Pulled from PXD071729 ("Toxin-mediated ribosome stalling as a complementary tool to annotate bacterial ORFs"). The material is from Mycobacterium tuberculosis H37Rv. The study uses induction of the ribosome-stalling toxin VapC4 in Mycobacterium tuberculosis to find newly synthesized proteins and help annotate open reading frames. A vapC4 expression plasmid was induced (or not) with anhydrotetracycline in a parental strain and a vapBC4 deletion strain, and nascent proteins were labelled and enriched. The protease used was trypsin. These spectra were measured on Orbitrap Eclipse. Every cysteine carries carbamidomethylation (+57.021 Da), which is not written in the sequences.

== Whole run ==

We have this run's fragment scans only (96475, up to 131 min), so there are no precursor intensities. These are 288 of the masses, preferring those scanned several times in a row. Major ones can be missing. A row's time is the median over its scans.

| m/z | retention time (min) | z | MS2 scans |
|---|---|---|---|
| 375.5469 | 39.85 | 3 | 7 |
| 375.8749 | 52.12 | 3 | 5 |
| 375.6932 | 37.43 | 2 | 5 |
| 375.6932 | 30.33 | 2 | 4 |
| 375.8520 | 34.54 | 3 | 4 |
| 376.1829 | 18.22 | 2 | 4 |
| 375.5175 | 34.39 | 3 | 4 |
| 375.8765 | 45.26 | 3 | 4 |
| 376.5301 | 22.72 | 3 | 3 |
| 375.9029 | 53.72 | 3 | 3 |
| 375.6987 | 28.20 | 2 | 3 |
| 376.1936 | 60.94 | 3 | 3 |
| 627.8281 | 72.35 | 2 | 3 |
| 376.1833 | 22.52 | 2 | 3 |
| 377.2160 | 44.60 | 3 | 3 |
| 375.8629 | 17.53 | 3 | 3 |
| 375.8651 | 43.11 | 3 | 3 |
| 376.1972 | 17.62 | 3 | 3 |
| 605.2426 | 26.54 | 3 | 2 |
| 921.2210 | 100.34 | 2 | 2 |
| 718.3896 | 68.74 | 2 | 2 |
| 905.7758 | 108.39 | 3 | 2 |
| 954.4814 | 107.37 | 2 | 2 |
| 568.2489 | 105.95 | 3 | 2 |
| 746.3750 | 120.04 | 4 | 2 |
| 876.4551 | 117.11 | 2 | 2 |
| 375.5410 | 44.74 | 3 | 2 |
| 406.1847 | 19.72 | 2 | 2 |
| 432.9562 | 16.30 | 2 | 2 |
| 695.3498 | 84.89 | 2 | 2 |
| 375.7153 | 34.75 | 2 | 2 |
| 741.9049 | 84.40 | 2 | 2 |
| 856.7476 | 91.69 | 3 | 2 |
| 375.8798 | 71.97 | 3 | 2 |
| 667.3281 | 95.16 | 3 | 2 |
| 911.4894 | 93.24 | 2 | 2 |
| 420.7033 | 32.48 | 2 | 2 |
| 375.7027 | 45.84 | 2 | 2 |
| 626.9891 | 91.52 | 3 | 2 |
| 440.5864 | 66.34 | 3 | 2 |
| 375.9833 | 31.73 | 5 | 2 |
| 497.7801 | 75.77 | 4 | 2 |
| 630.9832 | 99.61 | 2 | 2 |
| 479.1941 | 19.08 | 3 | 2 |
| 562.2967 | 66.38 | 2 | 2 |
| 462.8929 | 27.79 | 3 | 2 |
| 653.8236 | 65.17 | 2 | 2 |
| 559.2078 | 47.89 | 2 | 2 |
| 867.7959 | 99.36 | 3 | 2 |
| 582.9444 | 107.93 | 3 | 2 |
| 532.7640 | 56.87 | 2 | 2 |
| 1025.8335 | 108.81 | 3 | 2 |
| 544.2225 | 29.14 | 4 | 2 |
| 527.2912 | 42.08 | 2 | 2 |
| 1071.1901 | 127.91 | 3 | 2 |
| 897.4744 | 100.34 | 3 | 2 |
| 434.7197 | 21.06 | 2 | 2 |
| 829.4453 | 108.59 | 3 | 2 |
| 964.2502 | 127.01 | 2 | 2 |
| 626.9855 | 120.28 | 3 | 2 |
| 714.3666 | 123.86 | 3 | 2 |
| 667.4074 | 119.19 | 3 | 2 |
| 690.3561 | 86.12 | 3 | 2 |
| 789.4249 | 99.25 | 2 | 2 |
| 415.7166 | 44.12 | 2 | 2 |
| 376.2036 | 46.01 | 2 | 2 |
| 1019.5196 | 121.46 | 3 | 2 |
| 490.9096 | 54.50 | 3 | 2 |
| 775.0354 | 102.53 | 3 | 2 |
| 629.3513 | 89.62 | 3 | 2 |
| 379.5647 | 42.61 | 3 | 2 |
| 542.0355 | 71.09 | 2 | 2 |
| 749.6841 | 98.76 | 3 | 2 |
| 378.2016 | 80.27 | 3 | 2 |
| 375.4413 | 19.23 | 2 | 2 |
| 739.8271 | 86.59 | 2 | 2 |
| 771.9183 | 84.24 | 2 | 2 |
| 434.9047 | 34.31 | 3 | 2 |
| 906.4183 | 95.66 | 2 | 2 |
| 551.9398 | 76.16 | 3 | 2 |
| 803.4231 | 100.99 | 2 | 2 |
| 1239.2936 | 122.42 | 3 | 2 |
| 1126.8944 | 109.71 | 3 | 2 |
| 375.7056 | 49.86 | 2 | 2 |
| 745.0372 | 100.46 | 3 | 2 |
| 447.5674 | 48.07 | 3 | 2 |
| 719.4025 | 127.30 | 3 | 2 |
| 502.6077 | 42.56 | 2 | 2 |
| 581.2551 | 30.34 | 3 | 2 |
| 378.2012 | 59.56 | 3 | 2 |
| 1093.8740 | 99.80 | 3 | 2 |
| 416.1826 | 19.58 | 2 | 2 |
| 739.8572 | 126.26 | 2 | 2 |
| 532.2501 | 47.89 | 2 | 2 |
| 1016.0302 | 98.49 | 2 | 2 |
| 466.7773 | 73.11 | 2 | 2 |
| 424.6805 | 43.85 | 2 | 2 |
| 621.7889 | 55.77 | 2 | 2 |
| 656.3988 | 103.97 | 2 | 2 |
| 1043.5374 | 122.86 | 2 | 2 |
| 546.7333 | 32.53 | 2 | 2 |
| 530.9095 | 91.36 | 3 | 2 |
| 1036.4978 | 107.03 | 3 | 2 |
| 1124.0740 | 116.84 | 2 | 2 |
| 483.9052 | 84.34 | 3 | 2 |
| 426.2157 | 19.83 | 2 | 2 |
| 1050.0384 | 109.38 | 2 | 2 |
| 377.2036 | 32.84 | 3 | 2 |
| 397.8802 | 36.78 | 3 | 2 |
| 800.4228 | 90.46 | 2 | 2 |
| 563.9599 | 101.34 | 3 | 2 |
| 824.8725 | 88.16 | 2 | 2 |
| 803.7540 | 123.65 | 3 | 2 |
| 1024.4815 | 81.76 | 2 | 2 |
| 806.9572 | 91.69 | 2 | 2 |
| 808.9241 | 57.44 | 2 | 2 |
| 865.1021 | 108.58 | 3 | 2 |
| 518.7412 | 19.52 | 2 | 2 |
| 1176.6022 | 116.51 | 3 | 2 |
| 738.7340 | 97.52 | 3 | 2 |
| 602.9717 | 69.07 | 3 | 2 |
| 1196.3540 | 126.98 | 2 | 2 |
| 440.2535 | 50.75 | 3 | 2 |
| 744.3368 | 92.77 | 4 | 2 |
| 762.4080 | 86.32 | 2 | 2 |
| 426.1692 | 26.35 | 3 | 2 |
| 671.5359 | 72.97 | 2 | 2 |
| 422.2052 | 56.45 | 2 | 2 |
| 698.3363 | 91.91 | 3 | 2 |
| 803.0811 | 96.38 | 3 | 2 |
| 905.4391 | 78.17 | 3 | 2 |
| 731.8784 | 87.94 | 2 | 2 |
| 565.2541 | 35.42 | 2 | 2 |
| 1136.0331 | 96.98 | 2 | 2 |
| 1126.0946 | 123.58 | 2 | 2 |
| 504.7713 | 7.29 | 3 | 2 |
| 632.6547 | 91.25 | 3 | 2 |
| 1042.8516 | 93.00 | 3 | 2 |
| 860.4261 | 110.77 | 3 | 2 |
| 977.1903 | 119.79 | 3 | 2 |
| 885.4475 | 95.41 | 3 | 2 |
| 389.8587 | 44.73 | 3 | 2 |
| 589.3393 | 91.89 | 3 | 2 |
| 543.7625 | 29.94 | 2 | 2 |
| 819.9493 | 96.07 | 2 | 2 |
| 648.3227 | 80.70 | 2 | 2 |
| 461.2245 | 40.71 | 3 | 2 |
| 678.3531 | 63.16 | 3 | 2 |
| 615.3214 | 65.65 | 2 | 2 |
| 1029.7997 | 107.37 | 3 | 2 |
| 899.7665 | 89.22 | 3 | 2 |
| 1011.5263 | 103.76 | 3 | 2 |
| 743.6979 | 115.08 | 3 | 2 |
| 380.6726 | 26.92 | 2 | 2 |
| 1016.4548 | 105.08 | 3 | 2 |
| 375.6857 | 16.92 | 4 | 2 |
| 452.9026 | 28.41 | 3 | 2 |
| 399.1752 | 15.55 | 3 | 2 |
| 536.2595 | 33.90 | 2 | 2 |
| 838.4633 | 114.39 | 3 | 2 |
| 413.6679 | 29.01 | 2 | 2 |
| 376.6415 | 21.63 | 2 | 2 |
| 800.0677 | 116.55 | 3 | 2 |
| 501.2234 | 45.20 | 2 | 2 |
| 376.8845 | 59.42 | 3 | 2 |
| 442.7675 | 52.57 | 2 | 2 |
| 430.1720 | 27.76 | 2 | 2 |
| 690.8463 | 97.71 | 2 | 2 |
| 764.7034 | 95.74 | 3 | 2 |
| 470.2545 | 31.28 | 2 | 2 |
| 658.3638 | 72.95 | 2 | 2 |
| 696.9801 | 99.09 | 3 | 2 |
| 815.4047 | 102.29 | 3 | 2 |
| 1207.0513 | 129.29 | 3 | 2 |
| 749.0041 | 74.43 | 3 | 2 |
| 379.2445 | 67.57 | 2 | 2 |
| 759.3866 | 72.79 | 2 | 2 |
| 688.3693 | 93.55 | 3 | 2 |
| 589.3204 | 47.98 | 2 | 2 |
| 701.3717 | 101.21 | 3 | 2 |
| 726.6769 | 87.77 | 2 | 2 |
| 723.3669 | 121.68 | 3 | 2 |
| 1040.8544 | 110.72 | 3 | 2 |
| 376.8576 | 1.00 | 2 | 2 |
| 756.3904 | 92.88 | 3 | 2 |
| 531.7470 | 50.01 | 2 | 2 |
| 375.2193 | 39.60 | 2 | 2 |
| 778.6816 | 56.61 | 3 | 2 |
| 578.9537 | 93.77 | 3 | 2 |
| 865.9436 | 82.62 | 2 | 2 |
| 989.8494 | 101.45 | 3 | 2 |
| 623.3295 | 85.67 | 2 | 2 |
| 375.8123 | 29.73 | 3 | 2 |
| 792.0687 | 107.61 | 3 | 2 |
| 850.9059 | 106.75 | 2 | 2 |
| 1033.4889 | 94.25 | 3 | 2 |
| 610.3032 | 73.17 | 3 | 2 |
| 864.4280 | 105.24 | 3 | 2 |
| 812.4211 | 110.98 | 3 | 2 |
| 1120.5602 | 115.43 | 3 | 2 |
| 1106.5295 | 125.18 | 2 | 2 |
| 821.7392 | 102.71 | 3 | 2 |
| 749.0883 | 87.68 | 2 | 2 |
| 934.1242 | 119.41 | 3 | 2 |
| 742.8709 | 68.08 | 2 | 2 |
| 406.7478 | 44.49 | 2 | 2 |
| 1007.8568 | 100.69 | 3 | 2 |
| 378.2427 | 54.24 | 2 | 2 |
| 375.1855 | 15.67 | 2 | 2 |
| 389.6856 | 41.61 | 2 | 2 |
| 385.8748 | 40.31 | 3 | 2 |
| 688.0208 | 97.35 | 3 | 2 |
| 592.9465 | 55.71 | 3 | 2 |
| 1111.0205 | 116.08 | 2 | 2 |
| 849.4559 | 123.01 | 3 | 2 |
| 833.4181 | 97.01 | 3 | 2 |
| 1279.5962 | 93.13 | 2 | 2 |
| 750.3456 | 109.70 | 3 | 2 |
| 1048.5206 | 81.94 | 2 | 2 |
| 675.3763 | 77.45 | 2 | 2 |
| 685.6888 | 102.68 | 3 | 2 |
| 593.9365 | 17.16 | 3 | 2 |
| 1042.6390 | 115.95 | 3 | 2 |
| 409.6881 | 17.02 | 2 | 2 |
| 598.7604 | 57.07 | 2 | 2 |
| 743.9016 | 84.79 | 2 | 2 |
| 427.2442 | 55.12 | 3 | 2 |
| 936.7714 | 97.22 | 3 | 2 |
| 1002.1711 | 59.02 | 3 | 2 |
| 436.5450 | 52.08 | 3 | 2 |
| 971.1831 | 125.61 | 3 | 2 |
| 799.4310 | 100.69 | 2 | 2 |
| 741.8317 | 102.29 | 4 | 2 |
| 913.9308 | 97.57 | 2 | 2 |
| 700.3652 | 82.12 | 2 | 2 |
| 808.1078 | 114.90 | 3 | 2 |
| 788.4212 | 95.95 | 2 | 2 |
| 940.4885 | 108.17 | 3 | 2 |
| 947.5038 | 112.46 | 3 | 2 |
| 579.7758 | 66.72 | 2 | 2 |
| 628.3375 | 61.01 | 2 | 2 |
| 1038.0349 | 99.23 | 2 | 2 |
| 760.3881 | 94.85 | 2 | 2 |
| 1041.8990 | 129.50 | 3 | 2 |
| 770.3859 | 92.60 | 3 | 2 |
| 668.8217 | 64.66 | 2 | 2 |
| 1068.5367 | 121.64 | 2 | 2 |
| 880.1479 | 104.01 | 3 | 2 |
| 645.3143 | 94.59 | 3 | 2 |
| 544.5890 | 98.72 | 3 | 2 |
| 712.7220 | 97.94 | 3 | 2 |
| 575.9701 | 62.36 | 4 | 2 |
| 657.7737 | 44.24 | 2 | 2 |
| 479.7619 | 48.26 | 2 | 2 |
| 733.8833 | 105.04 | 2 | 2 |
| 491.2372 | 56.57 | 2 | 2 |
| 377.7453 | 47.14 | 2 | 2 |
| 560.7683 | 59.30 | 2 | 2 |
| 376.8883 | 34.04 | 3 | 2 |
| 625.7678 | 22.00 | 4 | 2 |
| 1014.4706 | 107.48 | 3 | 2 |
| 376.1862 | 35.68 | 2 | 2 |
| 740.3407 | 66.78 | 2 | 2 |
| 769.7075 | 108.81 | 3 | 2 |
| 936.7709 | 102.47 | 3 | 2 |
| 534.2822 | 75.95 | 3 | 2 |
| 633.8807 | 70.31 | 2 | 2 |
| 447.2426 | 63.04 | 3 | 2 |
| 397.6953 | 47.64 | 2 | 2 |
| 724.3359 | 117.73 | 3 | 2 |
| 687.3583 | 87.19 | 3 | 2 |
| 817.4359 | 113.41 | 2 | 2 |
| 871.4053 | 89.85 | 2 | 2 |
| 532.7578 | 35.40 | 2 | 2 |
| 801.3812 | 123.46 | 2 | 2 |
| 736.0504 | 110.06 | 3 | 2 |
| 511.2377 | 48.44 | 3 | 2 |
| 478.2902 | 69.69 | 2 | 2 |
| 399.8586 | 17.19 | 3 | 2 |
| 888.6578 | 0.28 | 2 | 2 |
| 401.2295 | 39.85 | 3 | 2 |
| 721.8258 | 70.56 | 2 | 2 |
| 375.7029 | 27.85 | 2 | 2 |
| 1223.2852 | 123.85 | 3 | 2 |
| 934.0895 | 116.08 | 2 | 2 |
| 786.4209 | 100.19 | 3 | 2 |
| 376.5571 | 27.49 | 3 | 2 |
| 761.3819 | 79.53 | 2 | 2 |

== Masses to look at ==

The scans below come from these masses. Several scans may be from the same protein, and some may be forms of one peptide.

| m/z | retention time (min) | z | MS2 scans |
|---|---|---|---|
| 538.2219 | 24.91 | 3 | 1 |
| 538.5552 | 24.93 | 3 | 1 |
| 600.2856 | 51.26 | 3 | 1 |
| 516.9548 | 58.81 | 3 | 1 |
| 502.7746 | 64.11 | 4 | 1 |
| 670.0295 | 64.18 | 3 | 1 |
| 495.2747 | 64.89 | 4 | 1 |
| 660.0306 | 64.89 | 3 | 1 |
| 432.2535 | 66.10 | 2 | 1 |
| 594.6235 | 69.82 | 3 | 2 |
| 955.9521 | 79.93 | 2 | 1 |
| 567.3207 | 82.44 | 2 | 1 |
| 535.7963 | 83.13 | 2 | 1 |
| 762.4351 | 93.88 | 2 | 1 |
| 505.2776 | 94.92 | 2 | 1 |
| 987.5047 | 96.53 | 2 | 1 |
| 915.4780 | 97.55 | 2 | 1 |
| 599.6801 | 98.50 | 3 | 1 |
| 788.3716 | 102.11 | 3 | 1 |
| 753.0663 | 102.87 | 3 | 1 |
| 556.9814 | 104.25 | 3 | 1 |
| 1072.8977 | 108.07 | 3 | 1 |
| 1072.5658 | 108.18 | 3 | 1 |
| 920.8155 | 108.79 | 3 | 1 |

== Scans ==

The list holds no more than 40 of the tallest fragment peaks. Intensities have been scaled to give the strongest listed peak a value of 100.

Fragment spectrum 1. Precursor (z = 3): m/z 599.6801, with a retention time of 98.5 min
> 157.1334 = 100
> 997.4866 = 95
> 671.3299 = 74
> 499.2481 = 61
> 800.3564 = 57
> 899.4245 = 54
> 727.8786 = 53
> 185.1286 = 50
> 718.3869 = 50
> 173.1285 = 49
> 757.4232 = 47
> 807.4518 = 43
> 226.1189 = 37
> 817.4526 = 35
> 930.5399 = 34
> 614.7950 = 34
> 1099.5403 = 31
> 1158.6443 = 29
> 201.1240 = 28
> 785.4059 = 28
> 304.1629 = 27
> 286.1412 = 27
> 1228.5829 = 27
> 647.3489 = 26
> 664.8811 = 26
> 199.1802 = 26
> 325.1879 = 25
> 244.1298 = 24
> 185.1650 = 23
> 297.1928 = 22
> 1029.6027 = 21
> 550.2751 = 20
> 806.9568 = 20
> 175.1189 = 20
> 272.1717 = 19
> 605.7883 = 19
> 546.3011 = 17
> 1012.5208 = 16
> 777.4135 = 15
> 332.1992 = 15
Suggested sequence: ALVGQAVEVLVATGEGRK (99%)
Protein: tRNA-2-methylthio-N(6)-dimethylallyladenosine synthase (miaB, P9WK05)
Ion assignments: a2 157.1334; b2 185.1286; y7 718.3869; y15^2+ 757.4232; y8 817.4526; y9 930.5399; y11 1158.6443; y6 647.3489; y13^2+ 664.8811; y10 1029.6027; y16^2+ 806.9568; y5 546.3011
Likely co-fragmented peptide: AATVLLESLVEHTEER (3+, m/z 599.65): y1 175.1189; b3 244.1298; y2 304.1629; y6 800.3564; y7 899.4245; y9 1099.5403; y10 1228.5829

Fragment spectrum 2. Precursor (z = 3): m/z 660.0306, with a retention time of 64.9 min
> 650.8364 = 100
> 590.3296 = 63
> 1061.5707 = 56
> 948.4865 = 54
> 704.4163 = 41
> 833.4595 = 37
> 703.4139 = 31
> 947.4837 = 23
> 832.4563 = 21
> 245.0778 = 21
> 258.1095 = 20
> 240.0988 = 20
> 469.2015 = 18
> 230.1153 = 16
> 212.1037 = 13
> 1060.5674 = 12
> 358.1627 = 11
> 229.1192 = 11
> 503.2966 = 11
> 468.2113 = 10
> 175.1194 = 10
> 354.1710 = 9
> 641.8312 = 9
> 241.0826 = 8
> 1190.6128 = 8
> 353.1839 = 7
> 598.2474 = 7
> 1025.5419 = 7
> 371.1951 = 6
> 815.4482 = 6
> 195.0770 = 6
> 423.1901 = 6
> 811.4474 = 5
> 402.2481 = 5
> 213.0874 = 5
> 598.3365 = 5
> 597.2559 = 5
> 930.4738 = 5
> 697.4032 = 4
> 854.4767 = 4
Suggested sequence: VRDVQVNVDVAGHTVIEK (90%)
Protein: Conserved protein (Rv3718c, I6XI16)
Ion assignments: b9 1025.5419; b7 811.4474; b5 598.3365; b6 697.4032; y8 854.4767
Likely co-fragmented peptide: QELDEISTNIR (2+, m/z 659.34): y1 175.1194; b2 258.1095; b3 371.1951; y3 402.2481; y4 503.2966; y5 590.3296; y6 703.4139; y7 832.4563; y8 947.4837; y9 1060.5674

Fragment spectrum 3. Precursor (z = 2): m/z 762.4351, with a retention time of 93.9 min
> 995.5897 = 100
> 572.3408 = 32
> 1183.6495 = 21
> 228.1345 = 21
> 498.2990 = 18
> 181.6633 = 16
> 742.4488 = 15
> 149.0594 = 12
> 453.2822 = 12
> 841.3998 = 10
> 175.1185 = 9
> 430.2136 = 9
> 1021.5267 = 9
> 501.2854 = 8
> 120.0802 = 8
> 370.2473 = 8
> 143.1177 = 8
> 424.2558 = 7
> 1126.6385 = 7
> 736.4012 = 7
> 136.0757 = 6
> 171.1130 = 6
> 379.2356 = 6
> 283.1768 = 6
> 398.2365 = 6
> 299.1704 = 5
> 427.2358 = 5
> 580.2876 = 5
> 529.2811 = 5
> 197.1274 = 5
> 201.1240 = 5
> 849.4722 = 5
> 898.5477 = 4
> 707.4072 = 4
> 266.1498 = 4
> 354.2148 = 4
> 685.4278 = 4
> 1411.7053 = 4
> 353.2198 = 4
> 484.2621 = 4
Suggested sequence: AVGLGMPGVGLPVSAAK (99%)
Protein: tRNA-2-methylthio-N(6)-dimethylallyladenosine synthase (miaB, P9WK05)
Ion assignments: y11 995.5897; y6 572.3408; y13 1183.6495; b3 228.1345; y11^2+ 498.2990; y8 742.4488; a6 501.2854; a5 370.2473; a2 143.1177; int PGVGL 424.2558; y12 1126.6385; b2 171.1130; b5 398.2365; b6 529.2811; int PV 197.1274; y2-NH3 201.1240; y7 685.4278

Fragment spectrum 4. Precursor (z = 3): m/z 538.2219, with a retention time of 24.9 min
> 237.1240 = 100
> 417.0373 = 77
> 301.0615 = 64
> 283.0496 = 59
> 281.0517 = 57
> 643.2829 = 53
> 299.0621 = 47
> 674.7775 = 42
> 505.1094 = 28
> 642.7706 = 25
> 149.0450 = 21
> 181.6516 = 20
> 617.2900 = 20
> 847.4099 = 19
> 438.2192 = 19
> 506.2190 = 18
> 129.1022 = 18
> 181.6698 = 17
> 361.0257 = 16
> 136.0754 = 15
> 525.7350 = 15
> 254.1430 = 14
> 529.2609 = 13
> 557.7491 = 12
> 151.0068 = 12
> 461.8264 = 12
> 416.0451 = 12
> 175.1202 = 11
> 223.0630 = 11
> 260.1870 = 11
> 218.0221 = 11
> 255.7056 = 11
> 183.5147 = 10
Suggested sequence: TYGCQM(ox)NVHDSER (75%)
Protein: tRNA-2-methylthio-N(6)-dimethylallyladenosine synthase (miaB, P9WK05), if the peptide is right
Ion assignments: a2 237.1240; y5 643.2829; y11^2+ 674.7775; y11-CH4SO^2+ 642.7706; y4 506.2190; Y immonium 136.0754; y1 175.1202

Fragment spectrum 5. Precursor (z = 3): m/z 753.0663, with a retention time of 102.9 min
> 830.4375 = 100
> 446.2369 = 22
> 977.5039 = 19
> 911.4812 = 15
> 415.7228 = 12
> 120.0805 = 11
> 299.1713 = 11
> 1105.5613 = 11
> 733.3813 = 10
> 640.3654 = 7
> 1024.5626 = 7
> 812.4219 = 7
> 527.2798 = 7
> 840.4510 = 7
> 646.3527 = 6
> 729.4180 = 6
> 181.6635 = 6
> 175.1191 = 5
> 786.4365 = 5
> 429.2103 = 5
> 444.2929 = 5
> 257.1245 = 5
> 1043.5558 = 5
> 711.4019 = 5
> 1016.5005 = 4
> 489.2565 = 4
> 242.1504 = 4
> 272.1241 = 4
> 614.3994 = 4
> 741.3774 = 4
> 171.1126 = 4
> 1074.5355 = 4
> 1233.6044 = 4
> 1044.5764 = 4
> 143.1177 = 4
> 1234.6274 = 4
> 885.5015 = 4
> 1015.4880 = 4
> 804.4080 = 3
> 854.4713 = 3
Suggested sequence: VAQVEIAEALQQFPSSLPSSR (99%)
Protein: tRNA-2-methylthio-N(6)-dimethylallyladenosine synthase (miaB, P9WK05)
Ion assignments: y8 830.4375; y4 446.2369; y9 977.5039; b9 911.4812; y8^2+ 415.7228; F immonium 120.0805; b3 299.1713; y10 1105.5613; y7 733.3813; b6 640.3654; b10 1024.5626; y8-H2O 812.4219; b5 527.2798; b8 840.4510; y6 646.3527; y1 175.1191; y4-NH3 429.2103; int QQ 257.1245; b7 711.4019; y9^2+ 489.2565; int LQ 242.1504; int AEA 272.1241; b2 171.1126; y11 1233.6044; a2 143.1177

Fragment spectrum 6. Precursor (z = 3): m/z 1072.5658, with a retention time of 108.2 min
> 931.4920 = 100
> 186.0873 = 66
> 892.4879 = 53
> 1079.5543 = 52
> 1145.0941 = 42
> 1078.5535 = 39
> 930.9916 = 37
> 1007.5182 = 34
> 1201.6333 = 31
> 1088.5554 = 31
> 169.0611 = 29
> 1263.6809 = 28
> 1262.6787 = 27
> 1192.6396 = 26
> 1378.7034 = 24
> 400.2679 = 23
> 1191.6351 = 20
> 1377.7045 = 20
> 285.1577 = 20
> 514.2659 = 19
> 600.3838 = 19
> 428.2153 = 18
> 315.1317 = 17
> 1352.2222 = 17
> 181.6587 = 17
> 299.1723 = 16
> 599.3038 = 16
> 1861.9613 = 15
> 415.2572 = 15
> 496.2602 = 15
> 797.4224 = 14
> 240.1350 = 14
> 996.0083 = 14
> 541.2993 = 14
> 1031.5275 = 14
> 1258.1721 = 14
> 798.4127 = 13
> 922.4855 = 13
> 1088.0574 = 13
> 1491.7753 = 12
Suggested sequence: GQVSAASTILINAEPTATLDALADYETVRPK (90%)
Protein: Conserved protein (Rv3718c, I6XI16)
Ion assignments: b2 186.0873; y7 892.4879; y9 1078.5535; y17^2+ 930.9916; y8 1007.5182; y20^2+ iso1 1088.5554; b2-NH3 169.0611; y11 iso1 1263.6809; y11 1262.6787; y10 iso1 1192.6396; y12 iso1 1378.7034; y3 400.2679; y10 1191.6351; y12 1377.7045; b3 285.1577; b6 514.2659; y5 600.3838; int INAE 428.2153; int NAE 315.1317; int INA 299.1723; int PTATLD 599.3038; int STIL 415.2572; b9-H2O 797.4224; y17-NH3^2+ 922.4855; y20^2+ 1088.0574

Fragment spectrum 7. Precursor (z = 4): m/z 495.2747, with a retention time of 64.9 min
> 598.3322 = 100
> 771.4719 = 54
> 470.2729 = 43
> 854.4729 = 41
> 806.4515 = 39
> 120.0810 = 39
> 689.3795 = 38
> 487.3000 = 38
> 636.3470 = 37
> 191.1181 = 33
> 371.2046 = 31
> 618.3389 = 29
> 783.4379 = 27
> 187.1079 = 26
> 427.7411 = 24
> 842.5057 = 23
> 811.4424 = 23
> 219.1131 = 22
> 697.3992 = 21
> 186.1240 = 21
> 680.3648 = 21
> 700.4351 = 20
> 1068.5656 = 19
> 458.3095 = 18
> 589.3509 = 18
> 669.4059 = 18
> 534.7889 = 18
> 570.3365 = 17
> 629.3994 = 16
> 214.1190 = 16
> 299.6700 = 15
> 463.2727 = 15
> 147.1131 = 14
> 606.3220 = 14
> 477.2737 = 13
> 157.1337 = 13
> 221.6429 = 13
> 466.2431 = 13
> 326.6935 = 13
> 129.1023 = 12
Same neutral mass as scan 2, at another charge and at about the same time. Recurring here: scan 2's b5, b6, b7 and y8.
Suggested sequence: VRDVQVNVDVAGHTVIEK (99%)
Protein: Conserved protein (Rv3718c, I6XI16)
Ion assignments: b5 598.3322; b4 470.2729; y8 854.4729; b2-NH3^2+ 120.0810; b3 371.2046; y7 783.4379; y8^2+ 427.7411; b7 811.4424; b6 697.3992; int VN-CO 186.1240; y10 1068.5656; y5 589.3509; a6 669.4059; y10^2+ 534.7889; a5 570.3365; int VN 214.1190; b5^2+ 299.6700; y1 147.1131; y9^2+ 477.2737; y1-H2O 129.1023
Likely co-fragmented peptide: FAAAVQAALK (2+, m/z 495.29): b2 219.1131; y6 629.3994; y7 700.4351; y8 771.4719; y9 842.5057

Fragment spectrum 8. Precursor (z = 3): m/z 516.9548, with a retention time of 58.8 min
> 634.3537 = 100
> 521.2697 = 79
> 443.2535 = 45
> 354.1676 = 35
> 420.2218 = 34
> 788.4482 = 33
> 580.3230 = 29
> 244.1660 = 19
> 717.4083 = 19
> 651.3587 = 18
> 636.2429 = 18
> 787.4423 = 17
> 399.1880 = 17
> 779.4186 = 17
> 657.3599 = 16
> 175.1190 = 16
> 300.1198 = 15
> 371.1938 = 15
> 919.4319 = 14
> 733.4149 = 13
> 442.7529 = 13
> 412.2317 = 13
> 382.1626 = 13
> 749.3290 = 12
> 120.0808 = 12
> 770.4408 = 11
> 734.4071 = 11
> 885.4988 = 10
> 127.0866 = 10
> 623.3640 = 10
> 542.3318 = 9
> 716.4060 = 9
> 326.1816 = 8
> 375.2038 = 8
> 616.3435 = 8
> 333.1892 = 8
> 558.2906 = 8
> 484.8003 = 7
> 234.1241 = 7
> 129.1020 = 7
Suggested sequence: RPGTPAAQLDGQLPK (99%)
Protein: tRNA-2-methylthio-N(6)-dimethylallyladenosine synthase (miaB, P9WK05)
Ion assignments: b6 580.3230; y2 244.1660; b7 651.3587; b8 779.4186; y6 657.3599; b4 412.2317; y7 770.4408; a7 623.3640; y5 542.3318; b7^2+ 326.1816; y1-H2O 129.1020

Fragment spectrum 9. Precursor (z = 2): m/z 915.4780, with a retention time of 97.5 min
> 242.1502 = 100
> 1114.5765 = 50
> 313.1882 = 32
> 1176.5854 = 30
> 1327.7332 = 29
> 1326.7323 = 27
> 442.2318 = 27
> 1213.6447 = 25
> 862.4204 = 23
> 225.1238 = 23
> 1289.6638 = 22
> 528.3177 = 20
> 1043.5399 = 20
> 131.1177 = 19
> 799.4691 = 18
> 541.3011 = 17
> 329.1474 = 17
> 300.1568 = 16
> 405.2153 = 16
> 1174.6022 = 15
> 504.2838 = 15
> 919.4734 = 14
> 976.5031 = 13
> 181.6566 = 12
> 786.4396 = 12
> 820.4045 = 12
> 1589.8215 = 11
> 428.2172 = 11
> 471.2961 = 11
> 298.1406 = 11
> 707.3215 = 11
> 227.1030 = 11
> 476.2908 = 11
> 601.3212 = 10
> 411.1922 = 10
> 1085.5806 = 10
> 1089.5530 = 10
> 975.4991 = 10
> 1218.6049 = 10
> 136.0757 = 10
Suggested sequence: IQAEVLSNLKTELEGDA (99%)
Protein: Conserved protein (Rv3718c, I6XI16)
Ion assignments: b2 242.1502; b3 313.1882; y11 1176.5854; b12 iso1 1327.7332; b12 1326.7323; b4 442.2318; y8 862.4204; b2-NH3 225.1238; y12 1289.6638; b5 541.3011; int QAE 329.1474; int AEV 300.1568; int QAEV 428.2172; y10 1089.5530; y9 975.4991
Likely co-fragmented peptide: GLAYVLVAEDGTLGGPVAK (2+, m/z 915.51): b4 405.2153; y5 471.2961; b5 504.2838; y6 528.3177; y9 799.4691; y11 1043.5399; y12 1114.5765; y13 1213.6447

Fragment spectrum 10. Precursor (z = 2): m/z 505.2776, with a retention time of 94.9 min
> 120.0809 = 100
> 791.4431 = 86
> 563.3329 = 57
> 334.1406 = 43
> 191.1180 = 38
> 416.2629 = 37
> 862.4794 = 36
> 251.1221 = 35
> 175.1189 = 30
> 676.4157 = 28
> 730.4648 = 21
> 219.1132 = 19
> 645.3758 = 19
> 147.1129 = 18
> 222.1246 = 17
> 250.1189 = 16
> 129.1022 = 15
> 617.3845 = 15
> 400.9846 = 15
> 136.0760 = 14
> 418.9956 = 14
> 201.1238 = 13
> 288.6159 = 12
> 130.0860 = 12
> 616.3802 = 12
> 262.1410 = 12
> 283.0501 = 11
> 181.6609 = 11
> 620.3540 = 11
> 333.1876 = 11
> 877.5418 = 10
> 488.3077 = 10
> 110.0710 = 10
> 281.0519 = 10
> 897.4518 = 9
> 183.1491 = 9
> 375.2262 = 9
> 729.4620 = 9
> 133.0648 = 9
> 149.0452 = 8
Suggested sequence: FADLFAAVR (99%)
Protein: Probable transcriptional regulatory protein (Probably TetR-family) (Rv3167c, O53317)
Ion assignments: F immonium 120.0809; y7 791.4431; y5 563.3329; b3 334.1406; a2 191.1180; y4 416.2629; y8 862.4794; y1 175.1189; y6 676.4157; b2 219.1132

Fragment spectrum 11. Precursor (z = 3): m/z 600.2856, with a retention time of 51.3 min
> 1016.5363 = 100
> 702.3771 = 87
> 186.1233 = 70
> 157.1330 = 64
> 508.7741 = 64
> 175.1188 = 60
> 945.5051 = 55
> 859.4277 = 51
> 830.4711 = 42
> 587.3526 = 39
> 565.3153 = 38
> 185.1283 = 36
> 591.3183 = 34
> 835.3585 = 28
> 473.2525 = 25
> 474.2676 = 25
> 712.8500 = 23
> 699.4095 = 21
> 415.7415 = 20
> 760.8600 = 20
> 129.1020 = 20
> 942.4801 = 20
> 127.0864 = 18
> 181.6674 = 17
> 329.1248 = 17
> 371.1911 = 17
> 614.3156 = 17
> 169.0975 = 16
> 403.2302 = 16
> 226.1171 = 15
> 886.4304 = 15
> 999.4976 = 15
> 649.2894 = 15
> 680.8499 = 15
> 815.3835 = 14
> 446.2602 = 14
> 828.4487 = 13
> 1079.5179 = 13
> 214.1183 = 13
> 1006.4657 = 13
Suggested sequence: NVCPALHM(ox)PLQSGSDR at M+1 (90%)
Protein: tRNA-2-methylthio-N(6)-dimethylallyladenosine synthase (miaB, P9WK05)
Ion assignments: a2 186.1233; y1 175.1188; y8 859.4277; y13^2+ 712.8500; int CPA 329.1248; y6 649.2894; y13-CH4SO^2+ 680.8499; y10-CH4SO 1079.5179; b2 214.1183; y9 1006.4657

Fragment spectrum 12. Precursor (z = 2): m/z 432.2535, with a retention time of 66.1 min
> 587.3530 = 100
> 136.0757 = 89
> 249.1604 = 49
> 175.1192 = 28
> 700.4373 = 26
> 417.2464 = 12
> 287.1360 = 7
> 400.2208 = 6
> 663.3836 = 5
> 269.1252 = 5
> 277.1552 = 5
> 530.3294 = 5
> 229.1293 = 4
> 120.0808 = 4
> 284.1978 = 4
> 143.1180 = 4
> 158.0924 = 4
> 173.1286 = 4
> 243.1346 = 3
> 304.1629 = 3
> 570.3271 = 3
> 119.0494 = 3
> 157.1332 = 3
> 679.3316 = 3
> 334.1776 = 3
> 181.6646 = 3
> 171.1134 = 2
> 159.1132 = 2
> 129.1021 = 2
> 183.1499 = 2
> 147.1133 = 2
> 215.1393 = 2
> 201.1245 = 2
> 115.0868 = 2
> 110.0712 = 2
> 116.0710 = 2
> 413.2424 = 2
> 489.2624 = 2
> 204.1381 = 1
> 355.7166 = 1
Suggested sequence: YLGIIER (99%)
Protein: tRNA-2-methylthio-N(6)-dimethylallyladenosine synthase (miaB, P9WK05)
Ion assignments: y5 587.3530; Y immonium 136.0757; a2 249.1604; y1 175.1192; y6 700.4373; y3 417.2464; y2-NH3 287.1360; y3-NH3 400.2208; b2 277.1552; y4 530.3294; int LGI 284.1978; int LG-CO 143.1180; y1-NH3 158.0924; int IE 243.1346; y2 304.1629; y5-NH3 570.3271; b3 334.1776; int LG 171.1134; int IE-CO 215.1393; int GIIE 413.2424

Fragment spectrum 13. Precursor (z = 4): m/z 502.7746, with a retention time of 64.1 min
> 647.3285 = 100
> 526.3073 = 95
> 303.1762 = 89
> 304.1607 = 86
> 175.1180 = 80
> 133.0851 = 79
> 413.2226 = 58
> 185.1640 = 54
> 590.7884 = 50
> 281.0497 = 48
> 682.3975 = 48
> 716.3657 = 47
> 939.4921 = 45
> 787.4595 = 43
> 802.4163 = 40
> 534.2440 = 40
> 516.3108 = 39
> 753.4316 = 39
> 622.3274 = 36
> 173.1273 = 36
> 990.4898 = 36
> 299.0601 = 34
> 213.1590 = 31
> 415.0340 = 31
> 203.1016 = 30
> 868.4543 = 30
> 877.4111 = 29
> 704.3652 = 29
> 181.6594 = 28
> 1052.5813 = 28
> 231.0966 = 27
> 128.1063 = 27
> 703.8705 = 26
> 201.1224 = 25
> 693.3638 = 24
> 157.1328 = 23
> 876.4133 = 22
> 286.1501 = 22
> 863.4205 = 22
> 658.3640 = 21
Suggested sequence: VTEAAPHHLIADAGVLTHR (99%)
Protein: tRNA-2-methylthio-N(6)-dimethylallyladenosine synthase (miaB, P9WK05)
Ion assignments: y4 526.3073; y1 175.1180; y3 413.2226; y6 682.3975; y9 939.4921; y7 753.4316; a2 173.1273; y8 868.4543; y10 1052.5813; b2 201.1224

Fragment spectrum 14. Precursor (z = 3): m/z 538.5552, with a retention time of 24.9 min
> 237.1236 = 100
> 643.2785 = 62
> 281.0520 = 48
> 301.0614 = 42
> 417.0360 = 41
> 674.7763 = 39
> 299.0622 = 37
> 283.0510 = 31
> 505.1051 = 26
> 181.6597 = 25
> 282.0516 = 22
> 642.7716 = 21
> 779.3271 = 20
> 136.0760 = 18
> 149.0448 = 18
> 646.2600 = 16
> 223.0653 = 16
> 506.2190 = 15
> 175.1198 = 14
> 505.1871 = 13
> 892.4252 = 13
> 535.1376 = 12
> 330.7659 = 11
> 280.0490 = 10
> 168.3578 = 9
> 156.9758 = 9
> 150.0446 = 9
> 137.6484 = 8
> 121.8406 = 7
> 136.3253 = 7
Suggested sequence: TYGCQM(ox)NVHDSER at M+1 (90%)
Protein: tRNA-2-methylthio-N(6)-dimethylallyladenosine synthase (miaB, P9WK05)
Ion assignments: a2 237.1236; y5 643.2785; y11^2+ 674.7763; y11-CH4SO^2+ 642.7716; Y immonium 136.0760; y10^2+ 646.2600; y4 506.2190; y1 175.1198

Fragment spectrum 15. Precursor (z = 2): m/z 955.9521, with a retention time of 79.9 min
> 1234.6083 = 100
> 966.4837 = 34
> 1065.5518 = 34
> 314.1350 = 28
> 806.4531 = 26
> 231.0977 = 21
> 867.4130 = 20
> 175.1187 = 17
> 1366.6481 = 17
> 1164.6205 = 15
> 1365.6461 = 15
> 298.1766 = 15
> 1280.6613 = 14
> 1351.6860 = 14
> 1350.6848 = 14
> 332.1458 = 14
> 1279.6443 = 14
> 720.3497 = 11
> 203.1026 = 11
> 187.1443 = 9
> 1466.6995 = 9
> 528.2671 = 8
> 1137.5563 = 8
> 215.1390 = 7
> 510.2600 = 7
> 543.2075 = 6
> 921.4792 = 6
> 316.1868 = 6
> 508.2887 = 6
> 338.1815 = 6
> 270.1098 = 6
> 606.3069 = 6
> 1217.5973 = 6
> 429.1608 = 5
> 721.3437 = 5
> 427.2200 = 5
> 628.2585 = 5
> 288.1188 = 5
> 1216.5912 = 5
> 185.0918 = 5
Suggested sequence: ATDGSEADVVVFNTCAVR (99%)
Protein: tRNA-2-methylthio-N(6)-dimethylallyladenosine synthase (miaB, P9WK05)
Ion assignments: y8 966.4837; y9 1065.5518; y7 867.4130; y1 175.1187; y10 1164.6205; y12 iso1 1351.6860; y12 1350.6848; y11 1279.6443; y6 720.3497; b6-H2O 543.2075; b3-H2O 270.1098; y5 606.3069; b3 288.1188
Likely co-fragmented peptide: TETLTMPSEDAQVAVYR (2+, m/z 955.96): b2 231.0977; b3 332.1458; y2 338.1815; y4 508.2887; y7 806.4531; y8 921.4792; y10 1137.5563; y11 1234.6083; y12 1365.6461; y13 1466.6995

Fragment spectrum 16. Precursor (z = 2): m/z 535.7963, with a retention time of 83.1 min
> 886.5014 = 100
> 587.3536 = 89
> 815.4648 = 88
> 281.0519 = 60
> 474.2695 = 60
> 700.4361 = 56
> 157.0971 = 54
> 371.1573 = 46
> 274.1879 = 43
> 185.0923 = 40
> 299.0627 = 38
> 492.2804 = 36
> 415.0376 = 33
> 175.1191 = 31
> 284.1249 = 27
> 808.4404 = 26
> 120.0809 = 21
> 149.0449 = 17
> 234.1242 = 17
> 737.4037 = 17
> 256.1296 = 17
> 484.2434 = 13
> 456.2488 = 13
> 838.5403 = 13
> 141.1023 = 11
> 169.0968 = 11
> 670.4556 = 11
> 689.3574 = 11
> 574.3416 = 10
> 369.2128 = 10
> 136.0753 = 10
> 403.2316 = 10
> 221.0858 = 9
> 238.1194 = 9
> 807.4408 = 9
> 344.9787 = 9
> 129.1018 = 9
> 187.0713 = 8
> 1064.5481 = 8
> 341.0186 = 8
Suggested sequence: SPADILAEVR (99%)
Protein: tRNA-2-methylthio-N(6)-dimethylallyladenosine synthase (miaB, P9WK05)
Ion assignments: y8 886.5014; y5 587.3536; y7 815.4648; y4 474.2695; y6 700.4361; a2 157.0971; b4 371.1573; y2 274.1879; b2 185.0923; y9^2+ 492.2804; y1 175.1191; int PAD 284.1249; b3 256.1296; b5 484.2434; a5 456.2488; int PA-CO 141.1023; int PA 169.0968; y3 403.2316; b3-H2O 238.1194; int AD 187.0713

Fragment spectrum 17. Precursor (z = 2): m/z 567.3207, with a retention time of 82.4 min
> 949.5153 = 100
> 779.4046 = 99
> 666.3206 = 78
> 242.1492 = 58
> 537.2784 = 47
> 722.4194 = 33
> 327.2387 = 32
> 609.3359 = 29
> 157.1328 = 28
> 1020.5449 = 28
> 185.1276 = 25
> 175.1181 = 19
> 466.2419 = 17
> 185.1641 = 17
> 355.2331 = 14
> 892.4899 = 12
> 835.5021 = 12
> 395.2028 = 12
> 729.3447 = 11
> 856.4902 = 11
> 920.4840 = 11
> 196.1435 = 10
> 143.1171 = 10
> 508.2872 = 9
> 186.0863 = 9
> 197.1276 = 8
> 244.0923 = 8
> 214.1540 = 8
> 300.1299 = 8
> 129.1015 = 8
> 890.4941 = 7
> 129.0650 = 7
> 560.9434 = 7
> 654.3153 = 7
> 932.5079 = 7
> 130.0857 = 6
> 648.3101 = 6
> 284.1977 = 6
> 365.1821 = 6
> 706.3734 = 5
Suggested sequence: LAGLLEAAGYR (99%)
Protein: tRNA-2-methylthio-N(6)-dimethylallyladenosine synthase (miaB, P9WK05)
Ion assignments: y9 949.5153; y7 779.4046; y6 666.3206; b3 242.1492; y5 537.2784; a4 327.2387; a2 157.1328; y10 1020.5449; b2 185.1276; y1 175.1181; y4 466.2419; b4 355.2331; y8 892.4899; y3 395.2028; a3 214.1540; int AG 129.0650; y6-H2O 648.3101; int GLL 284.1977
Likely co-fragmented peptide: GQNLLTGYIR (2+, m/z 567.82): b2 186.0863; b3 300.1299; y4 508.2872; y5 609.3359; y6 722.4194; y7 835.5021

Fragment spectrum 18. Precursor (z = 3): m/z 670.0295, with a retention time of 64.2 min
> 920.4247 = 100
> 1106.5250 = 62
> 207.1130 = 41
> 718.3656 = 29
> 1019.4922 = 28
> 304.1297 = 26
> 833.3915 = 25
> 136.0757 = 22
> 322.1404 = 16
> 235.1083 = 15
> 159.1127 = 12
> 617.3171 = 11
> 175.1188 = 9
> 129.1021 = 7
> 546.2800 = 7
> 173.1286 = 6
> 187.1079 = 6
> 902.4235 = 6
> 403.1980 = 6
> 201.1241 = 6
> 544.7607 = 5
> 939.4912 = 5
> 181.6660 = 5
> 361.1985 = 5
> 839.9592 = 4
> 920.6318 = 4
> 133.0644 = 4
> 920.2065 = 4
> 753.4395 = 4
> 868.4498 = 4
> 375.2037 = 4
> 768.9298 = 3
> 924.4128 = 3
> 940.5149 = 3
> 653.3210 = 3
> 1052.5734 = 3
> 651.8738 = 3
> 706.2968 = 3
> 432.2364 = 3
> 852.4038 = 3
Same neutral mass as scan 13, at another charge and at about the same time. Shared peaks include that scan's b2, y1, y7, y8, y9 and y10.
Suggested sequence: VTEAAPHHLIADAGVLTHR (99%)
Protein: tRNA-2-methylthio-N(6)-dimethylallyladenosine synthase (miaB, P9WK05)
Ion assignments: y3^2+ 207.1130; y1 175.1188; a2 173.1286; b2 201.1241; y9 939.4912; y16^2+ 839.9592; y7 753.4395; y8 868.4498; y14^2+ 768.9298; y10 1052.5734; y12^2+ 651.8738
Likely co-fragmented peptide: AYSVSDTANAWR (2+, m/z 670.82): b2 235.1083; b3 322.1404; y2 361.1985; y3 432.2364; y4 546.2800; y5 617.3171; y6 718.3656; y7 833.3915; y8 920.4247; y9 1019.4922; y10 1106.5250

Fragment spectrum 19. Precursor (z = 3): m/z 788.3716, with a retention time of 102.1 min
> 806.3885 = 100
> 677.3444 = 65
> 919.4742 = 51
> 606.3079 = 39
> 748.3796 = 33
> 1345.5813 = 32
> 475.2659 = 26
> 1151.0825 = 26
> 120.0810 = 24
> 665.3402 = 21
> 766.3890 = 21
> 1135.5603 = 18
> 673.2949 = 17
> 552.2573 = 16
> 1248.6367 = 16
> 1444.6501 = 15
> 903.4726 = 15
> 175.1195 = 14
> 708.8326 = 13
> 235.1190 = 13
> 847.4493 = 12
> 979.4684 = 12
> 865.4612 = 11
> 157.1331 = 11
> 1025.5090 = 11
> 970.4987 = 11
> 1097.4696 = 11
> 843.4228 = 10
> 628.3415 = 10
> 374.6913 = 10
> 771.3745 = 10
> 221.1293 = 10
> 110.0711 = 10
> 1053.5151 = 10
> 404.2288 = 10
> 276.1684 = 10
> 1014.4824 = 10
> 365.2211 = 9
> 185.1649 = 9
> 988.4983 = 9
Suggested sequence: FTSPHPAEFTDDVIEAMAQTR (99%)
Protein: tRNA-2-methylthio-N(6)-dimethylallyladenosine synthase (miaB, P9WK05)
Ion assignments: y7 806.3885; y6 677.3444; y8 919.4742; y5 606.3079; b12 1345.5813; y4 475.2659; F immonium 120.0810; b12^2+ 673.2949; b5-H2O 552.2573; b13 1444.6501; y1 175.1195; int PH 235.1190; a2 221.1293; H immonium 110.0711; y3 404.2288; y2 276.1684; b9 1014.4824
Likely co-fragmented peptide: AHQSGALTVLDACQSVPHQPVDLHELGVDFAAFSGHK (5+, m/z 788.59): b7 665.3402; b8 766.3890; b9 865.4612; y9 979.4684; y11 1135.5603

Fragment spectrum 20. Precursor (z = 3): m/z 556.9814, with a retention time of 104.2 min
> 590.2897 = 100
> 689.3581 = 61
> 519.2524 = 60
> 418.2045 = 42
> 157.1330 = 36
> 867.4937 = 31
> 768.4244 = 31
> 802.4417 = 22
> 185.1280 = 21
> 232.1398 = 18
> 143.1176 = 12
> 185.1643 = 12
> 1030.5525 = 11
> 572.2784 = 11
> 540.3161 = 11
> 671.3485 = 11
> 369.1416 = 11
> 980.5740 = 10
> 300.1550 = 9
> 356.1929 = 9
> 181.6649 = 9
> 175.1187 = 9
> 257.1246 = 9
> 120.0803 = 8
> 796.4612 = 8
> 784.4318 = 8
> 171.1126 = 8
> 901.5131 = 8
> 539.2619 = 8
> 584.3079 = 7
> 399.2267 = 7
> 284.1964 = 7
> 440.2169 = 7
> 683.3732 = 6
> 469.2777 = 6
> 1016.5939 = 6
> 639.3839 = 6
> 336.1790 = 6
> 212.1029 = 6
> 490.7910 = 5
Compared with scan 1, the neutral mass is about 128.10 Da lighter. Recurring here: scan 1's b2. Moved by the same mass: that scan's y5 to 418.2045 (y4 here), y6 to 519.2524 (y5 here), y7 to 590.2897 (y6 here), y8 to 689.3581 (y7 here), y9 to 802.4417 (y8 here).
Suggested sequence: ALVGQAVEVLVATGEGR (99%)
Protein: tRNA-2-methylthio-N(6)-dimethylallyladenosine synthase (miaB, P9WK05)
Ion assignments: y6 590.2897; y7 689.3581; y5 519.2524; y4 418.2045; a2 157.1330; b9 867.4937; b8 768.4244; y8 802.4417; b2 185.1280; y2 232.1398; int AV-CO 143.1176; y10 1030.5525; y6-H2O 572.2784; b6 540.3161; y7-H2O 671.3485; b10 980.5740; int AVE 300.1550; int VGQA 356.1929; y1 175.1187; int GQA 257.1246; y8-H2O 784.4318; int AV 171.1126; y9 901.5131; int AVEV 399.2267; b3 284.1964; b5 469.2777; b7 639.3839; y7-H2O^2+ 336.1790

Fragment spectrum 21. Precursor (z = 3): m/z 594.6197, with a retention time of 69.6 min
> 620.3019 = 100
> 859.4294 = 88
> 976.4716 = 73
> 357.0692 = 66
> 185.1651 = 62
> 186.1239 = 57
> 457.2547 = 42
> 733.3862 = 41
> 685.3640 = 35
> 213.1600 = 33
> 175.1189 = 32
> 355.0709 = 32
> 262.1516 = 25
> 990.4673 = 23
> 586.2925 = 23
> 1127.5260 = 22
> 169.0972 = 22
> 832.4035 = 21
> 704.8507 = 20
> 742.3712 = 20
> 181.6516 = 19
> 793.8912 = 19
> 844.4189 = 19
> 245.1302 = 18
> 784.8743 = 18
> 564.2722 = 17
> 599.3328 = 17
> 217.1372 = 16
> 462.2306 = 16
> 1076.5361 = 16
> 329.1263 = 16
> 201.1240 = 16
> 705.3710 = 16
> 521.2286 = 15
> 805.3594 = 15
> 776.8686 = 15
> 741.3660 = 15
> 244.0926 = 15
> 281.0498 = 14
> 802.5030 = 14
Suggested sequence: NVCPALHMPLQSGSDR (90%)
Protein: tRNA-2-methylthio-N(6)-dimethylallyladenosine synthase (miaB, P9WK05)
Ion assignments: y8 859.4294; a2 186.1239; y1 175.1189; y9 990.4673; y10 1127.5260; y13^2+ 704.8507; y14^2+ 784.8743; y10^2+ 564.2722; int CPA 329.1263; y5 521.2286

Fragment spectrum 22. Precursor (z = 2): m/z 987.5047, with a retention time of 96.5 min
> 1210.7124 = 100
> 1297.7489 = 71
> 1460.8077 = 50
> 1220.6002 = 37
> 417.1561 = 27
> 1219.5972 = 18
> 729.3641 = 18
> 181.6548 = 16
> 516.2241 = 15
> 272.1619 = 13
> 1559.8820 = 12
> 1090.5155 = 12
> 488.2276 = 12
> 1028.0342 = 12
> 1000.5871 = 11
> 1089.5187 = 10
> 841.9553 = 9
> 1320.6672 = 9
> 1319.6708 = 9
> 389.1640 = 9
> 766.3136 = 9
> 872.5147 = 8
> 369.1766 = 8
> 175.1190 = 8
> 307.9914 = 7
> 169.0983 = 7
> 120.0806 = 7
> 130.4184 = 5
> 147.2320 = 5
Suggested sequence: not identified

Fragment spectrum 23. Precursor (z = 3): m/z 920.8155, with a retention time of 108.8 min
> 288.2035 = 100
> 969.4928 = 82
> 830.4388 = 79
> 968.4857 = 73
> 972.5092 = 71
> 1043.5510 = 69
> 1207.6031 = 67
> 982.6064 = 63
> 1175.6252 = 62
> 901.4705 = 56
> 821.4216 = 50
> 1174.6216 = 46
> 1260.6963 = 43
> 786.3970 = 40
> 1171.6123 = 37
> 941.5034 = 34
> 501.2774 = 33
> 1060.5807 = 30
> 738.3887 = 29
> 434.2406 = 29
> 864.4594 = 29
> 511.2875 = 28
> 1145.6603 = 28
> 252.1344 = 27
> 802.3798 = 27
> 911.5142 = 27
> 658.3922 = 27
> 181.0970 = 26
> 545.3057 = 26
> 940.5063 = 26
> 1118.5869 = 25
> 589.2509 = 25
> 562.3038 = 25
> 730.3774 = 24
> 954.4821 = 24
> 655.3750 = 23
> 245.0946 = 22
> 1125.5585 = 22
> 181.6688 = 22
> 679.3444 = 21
Suggested sequence: AELVHEAAFPAAPTALQAAAGDIAADIR (90%)
Protein: Probable transcriptional regulatory protein (Probably TetR-family) (Rv3167c, O53317)
Ion assignments: y2 288.2035; b9 iso1 969.4928; y8 830.4388; b9 968.4857; y10 972.5092; y11 1043.5510; b12 1207.6031; y9 901.4705; b8 821.4216; y24^2+ 1174.6216; y12 1171.6123; int PTALQ 511.2875; y6 658.3922; y5 545.3057; b6 679.3444

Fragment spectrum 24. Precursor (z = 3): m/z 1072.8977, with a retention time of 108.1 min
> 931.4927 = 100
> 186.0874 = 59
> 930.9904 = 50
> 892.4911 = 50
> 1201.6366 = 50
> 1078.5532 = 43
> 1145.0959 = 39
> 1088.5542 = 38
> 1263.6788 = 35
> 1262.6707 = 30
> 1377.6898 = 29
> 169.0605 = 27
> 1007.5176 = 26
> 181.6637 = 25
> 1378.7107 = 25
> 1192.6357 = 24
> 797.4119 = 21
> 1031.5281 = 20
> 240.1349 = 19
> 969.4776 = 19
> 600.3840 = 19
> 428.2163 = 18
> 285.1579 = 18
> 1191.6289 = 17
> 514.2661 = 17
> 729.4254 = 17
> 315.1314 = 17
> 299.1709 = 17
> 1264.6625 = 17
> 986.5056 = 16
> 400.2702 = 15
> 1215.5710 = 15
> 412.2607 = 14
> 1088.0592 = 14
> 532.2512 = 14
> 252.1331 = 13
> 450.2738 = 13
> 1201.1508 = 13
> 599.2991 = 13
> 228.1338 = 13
Compared with scan 6, this peptide measures about 1.00 Da heavier. Shared peaks include that scan's y5, y7, y8, y9, y10, y11, y12 and y17^2+. Moved by the same mass, divided by the ion's charge: scan 6's y20^2+ to 1088.5542.
Suggested sequence: GQVSAASTILIN(deam)AEPTATLDALADYETVRPK (55%); GQVSAASTILINAEPTATLDALADYETVRPK at M+1 (15%)
The 1 Da shift has two readings: isotope or deamidation.
Protein: Conserved protein (Rv3718c, I6XI16), if the peptide is right
Ion assignments (top candidate): y17^2+ iso1 931.4927; b2 186.0874; y17^2+ 930.9904; y7 892.4911; y22^2+ 1201.6366; y9 1078.5532; y21^2+ 1145.0959; y20^2+ 1088.5542; y11 iso1 1263.6788; y11 1262.6707; y12 1377.6898; b2-NH3 169.0605; y8 1007.5176; y26-H2O^2+ 1378.7107; y22-H2O^2+ 1192.6357; b9-H2O 797.4119; y5 600.3840; b3 285.1579; y10 1191.6289; b6 514.2661; y6 729.4254; y18-H2O^2+ 986.5056; y3 400.2702; int QV 228.1338

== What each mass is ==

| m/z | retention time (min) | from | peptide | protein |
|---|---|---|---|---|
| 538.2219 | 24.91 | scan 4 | TYGCQM(ox)NVHDSER (uncertain) | miaB, if the peptide is right |
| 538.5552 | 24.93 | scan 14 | TYGCQM(ox)NVHDSER at M+1 | miaB |
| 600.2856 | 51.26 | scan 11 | NVCPALHM(ox)PLQSGSDR at M+1 | miaB |
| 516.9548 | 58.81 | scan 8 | RPGTPAAQLDGQLPK | miaB |
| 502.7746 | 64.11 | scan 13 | VTEAAPHHLIADAGVLTHR | miaB |
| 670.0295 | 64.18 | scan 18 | VTEAAPHHLIADAGVLTHR | miaB |
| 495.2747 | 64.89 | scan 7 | VRDVQVNVDVAGHTVIEK | Conserved protein (I6XI16) |
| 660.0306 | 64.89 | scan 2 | VRDVQVNVDVAGHTVIEK | Conserved protein (I6XI16) |
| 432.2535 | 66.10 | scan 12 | YLGIIER | miaB |
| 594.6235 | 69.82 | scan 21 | NVCPALHMPLQSGSDR | miaB |
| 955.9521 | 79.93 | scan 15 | ATDGSEADVVVFNTCAVR | miaB |
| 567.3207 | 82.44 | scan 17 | LAGLLEAAGYR | miaB |
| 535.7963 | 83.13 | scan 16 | SPADILAEVR | miaB |
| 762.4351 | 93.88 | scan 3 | AVGLGMPGVGLPVSAAK | miaB |
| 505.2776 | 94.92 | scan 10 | FADLFAAVR | Probable transcriptional regulatory protein (Probably TetR-family) (O53317) |
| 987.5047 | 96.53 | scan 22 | unknown | - |
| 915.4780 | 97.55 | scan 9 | IQAEVLSNLKTELEGDA | Conserved protein (I6XI16) |
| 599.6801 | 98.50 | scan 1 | ALVGQAVEVLVATGEGRK | miaB |
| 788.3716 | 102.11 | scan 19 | FTSPHPAEFTDDVIEAMAQTR | miaB |
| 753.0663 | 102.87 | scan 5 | VAQVEIAEALQQFPSSLPSSR | miaB |
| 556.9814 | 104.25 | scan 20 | ALVGQAVEVLVATGEGR | miaB |
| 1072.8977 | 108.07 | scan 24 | GQVSAASTILIN(deam)AEPTATLDALADYETVRPK (uncertain) | Conserved protein (I6XI16), if the peptide is right |
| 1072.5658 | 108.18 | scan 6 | GQVSAASTILINAEPTATLDALADYETVRPK | Conserved protein (I6XI16) |
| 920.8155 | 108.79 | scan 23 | AELVHEAAFPAAPTALQAAAGDIAADIR | Probable transcriptional regulatory protein (Probably TetR-family) (O53317) |

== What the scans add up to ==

- Scans 1, 3, 5, 8, 11, 12, 13, 14, 15, 16, 17, 18, 19, 20 and 21: 13 peptides of tRNA-2-methylthio-N(6)-dimethylallyladenosine synthase (miaB, P9WK05). These scans cover residues 64-87, 89-106, 177-197, 231-240, 294-330, 344-350, 399-413, 437-454, 490-508 and 524-540 of its 545 residues. Scan 4 may belong here too.
- Scans 2, 6, 7 and 9: 3 peptides of Conserved protein (Rv3718c, I6XI16). These scans cover residues 2-32, 65-82 and 131-147 of its 147 residues. Scan 24 may belong here too.
- Scans 10 and 23: 2 peptides of Probable transcriptional regulatory protein (Probably TetR-family) (Rv3167c, O53317). These scans cover residues 66-93 and 133-141 of its 208 residues.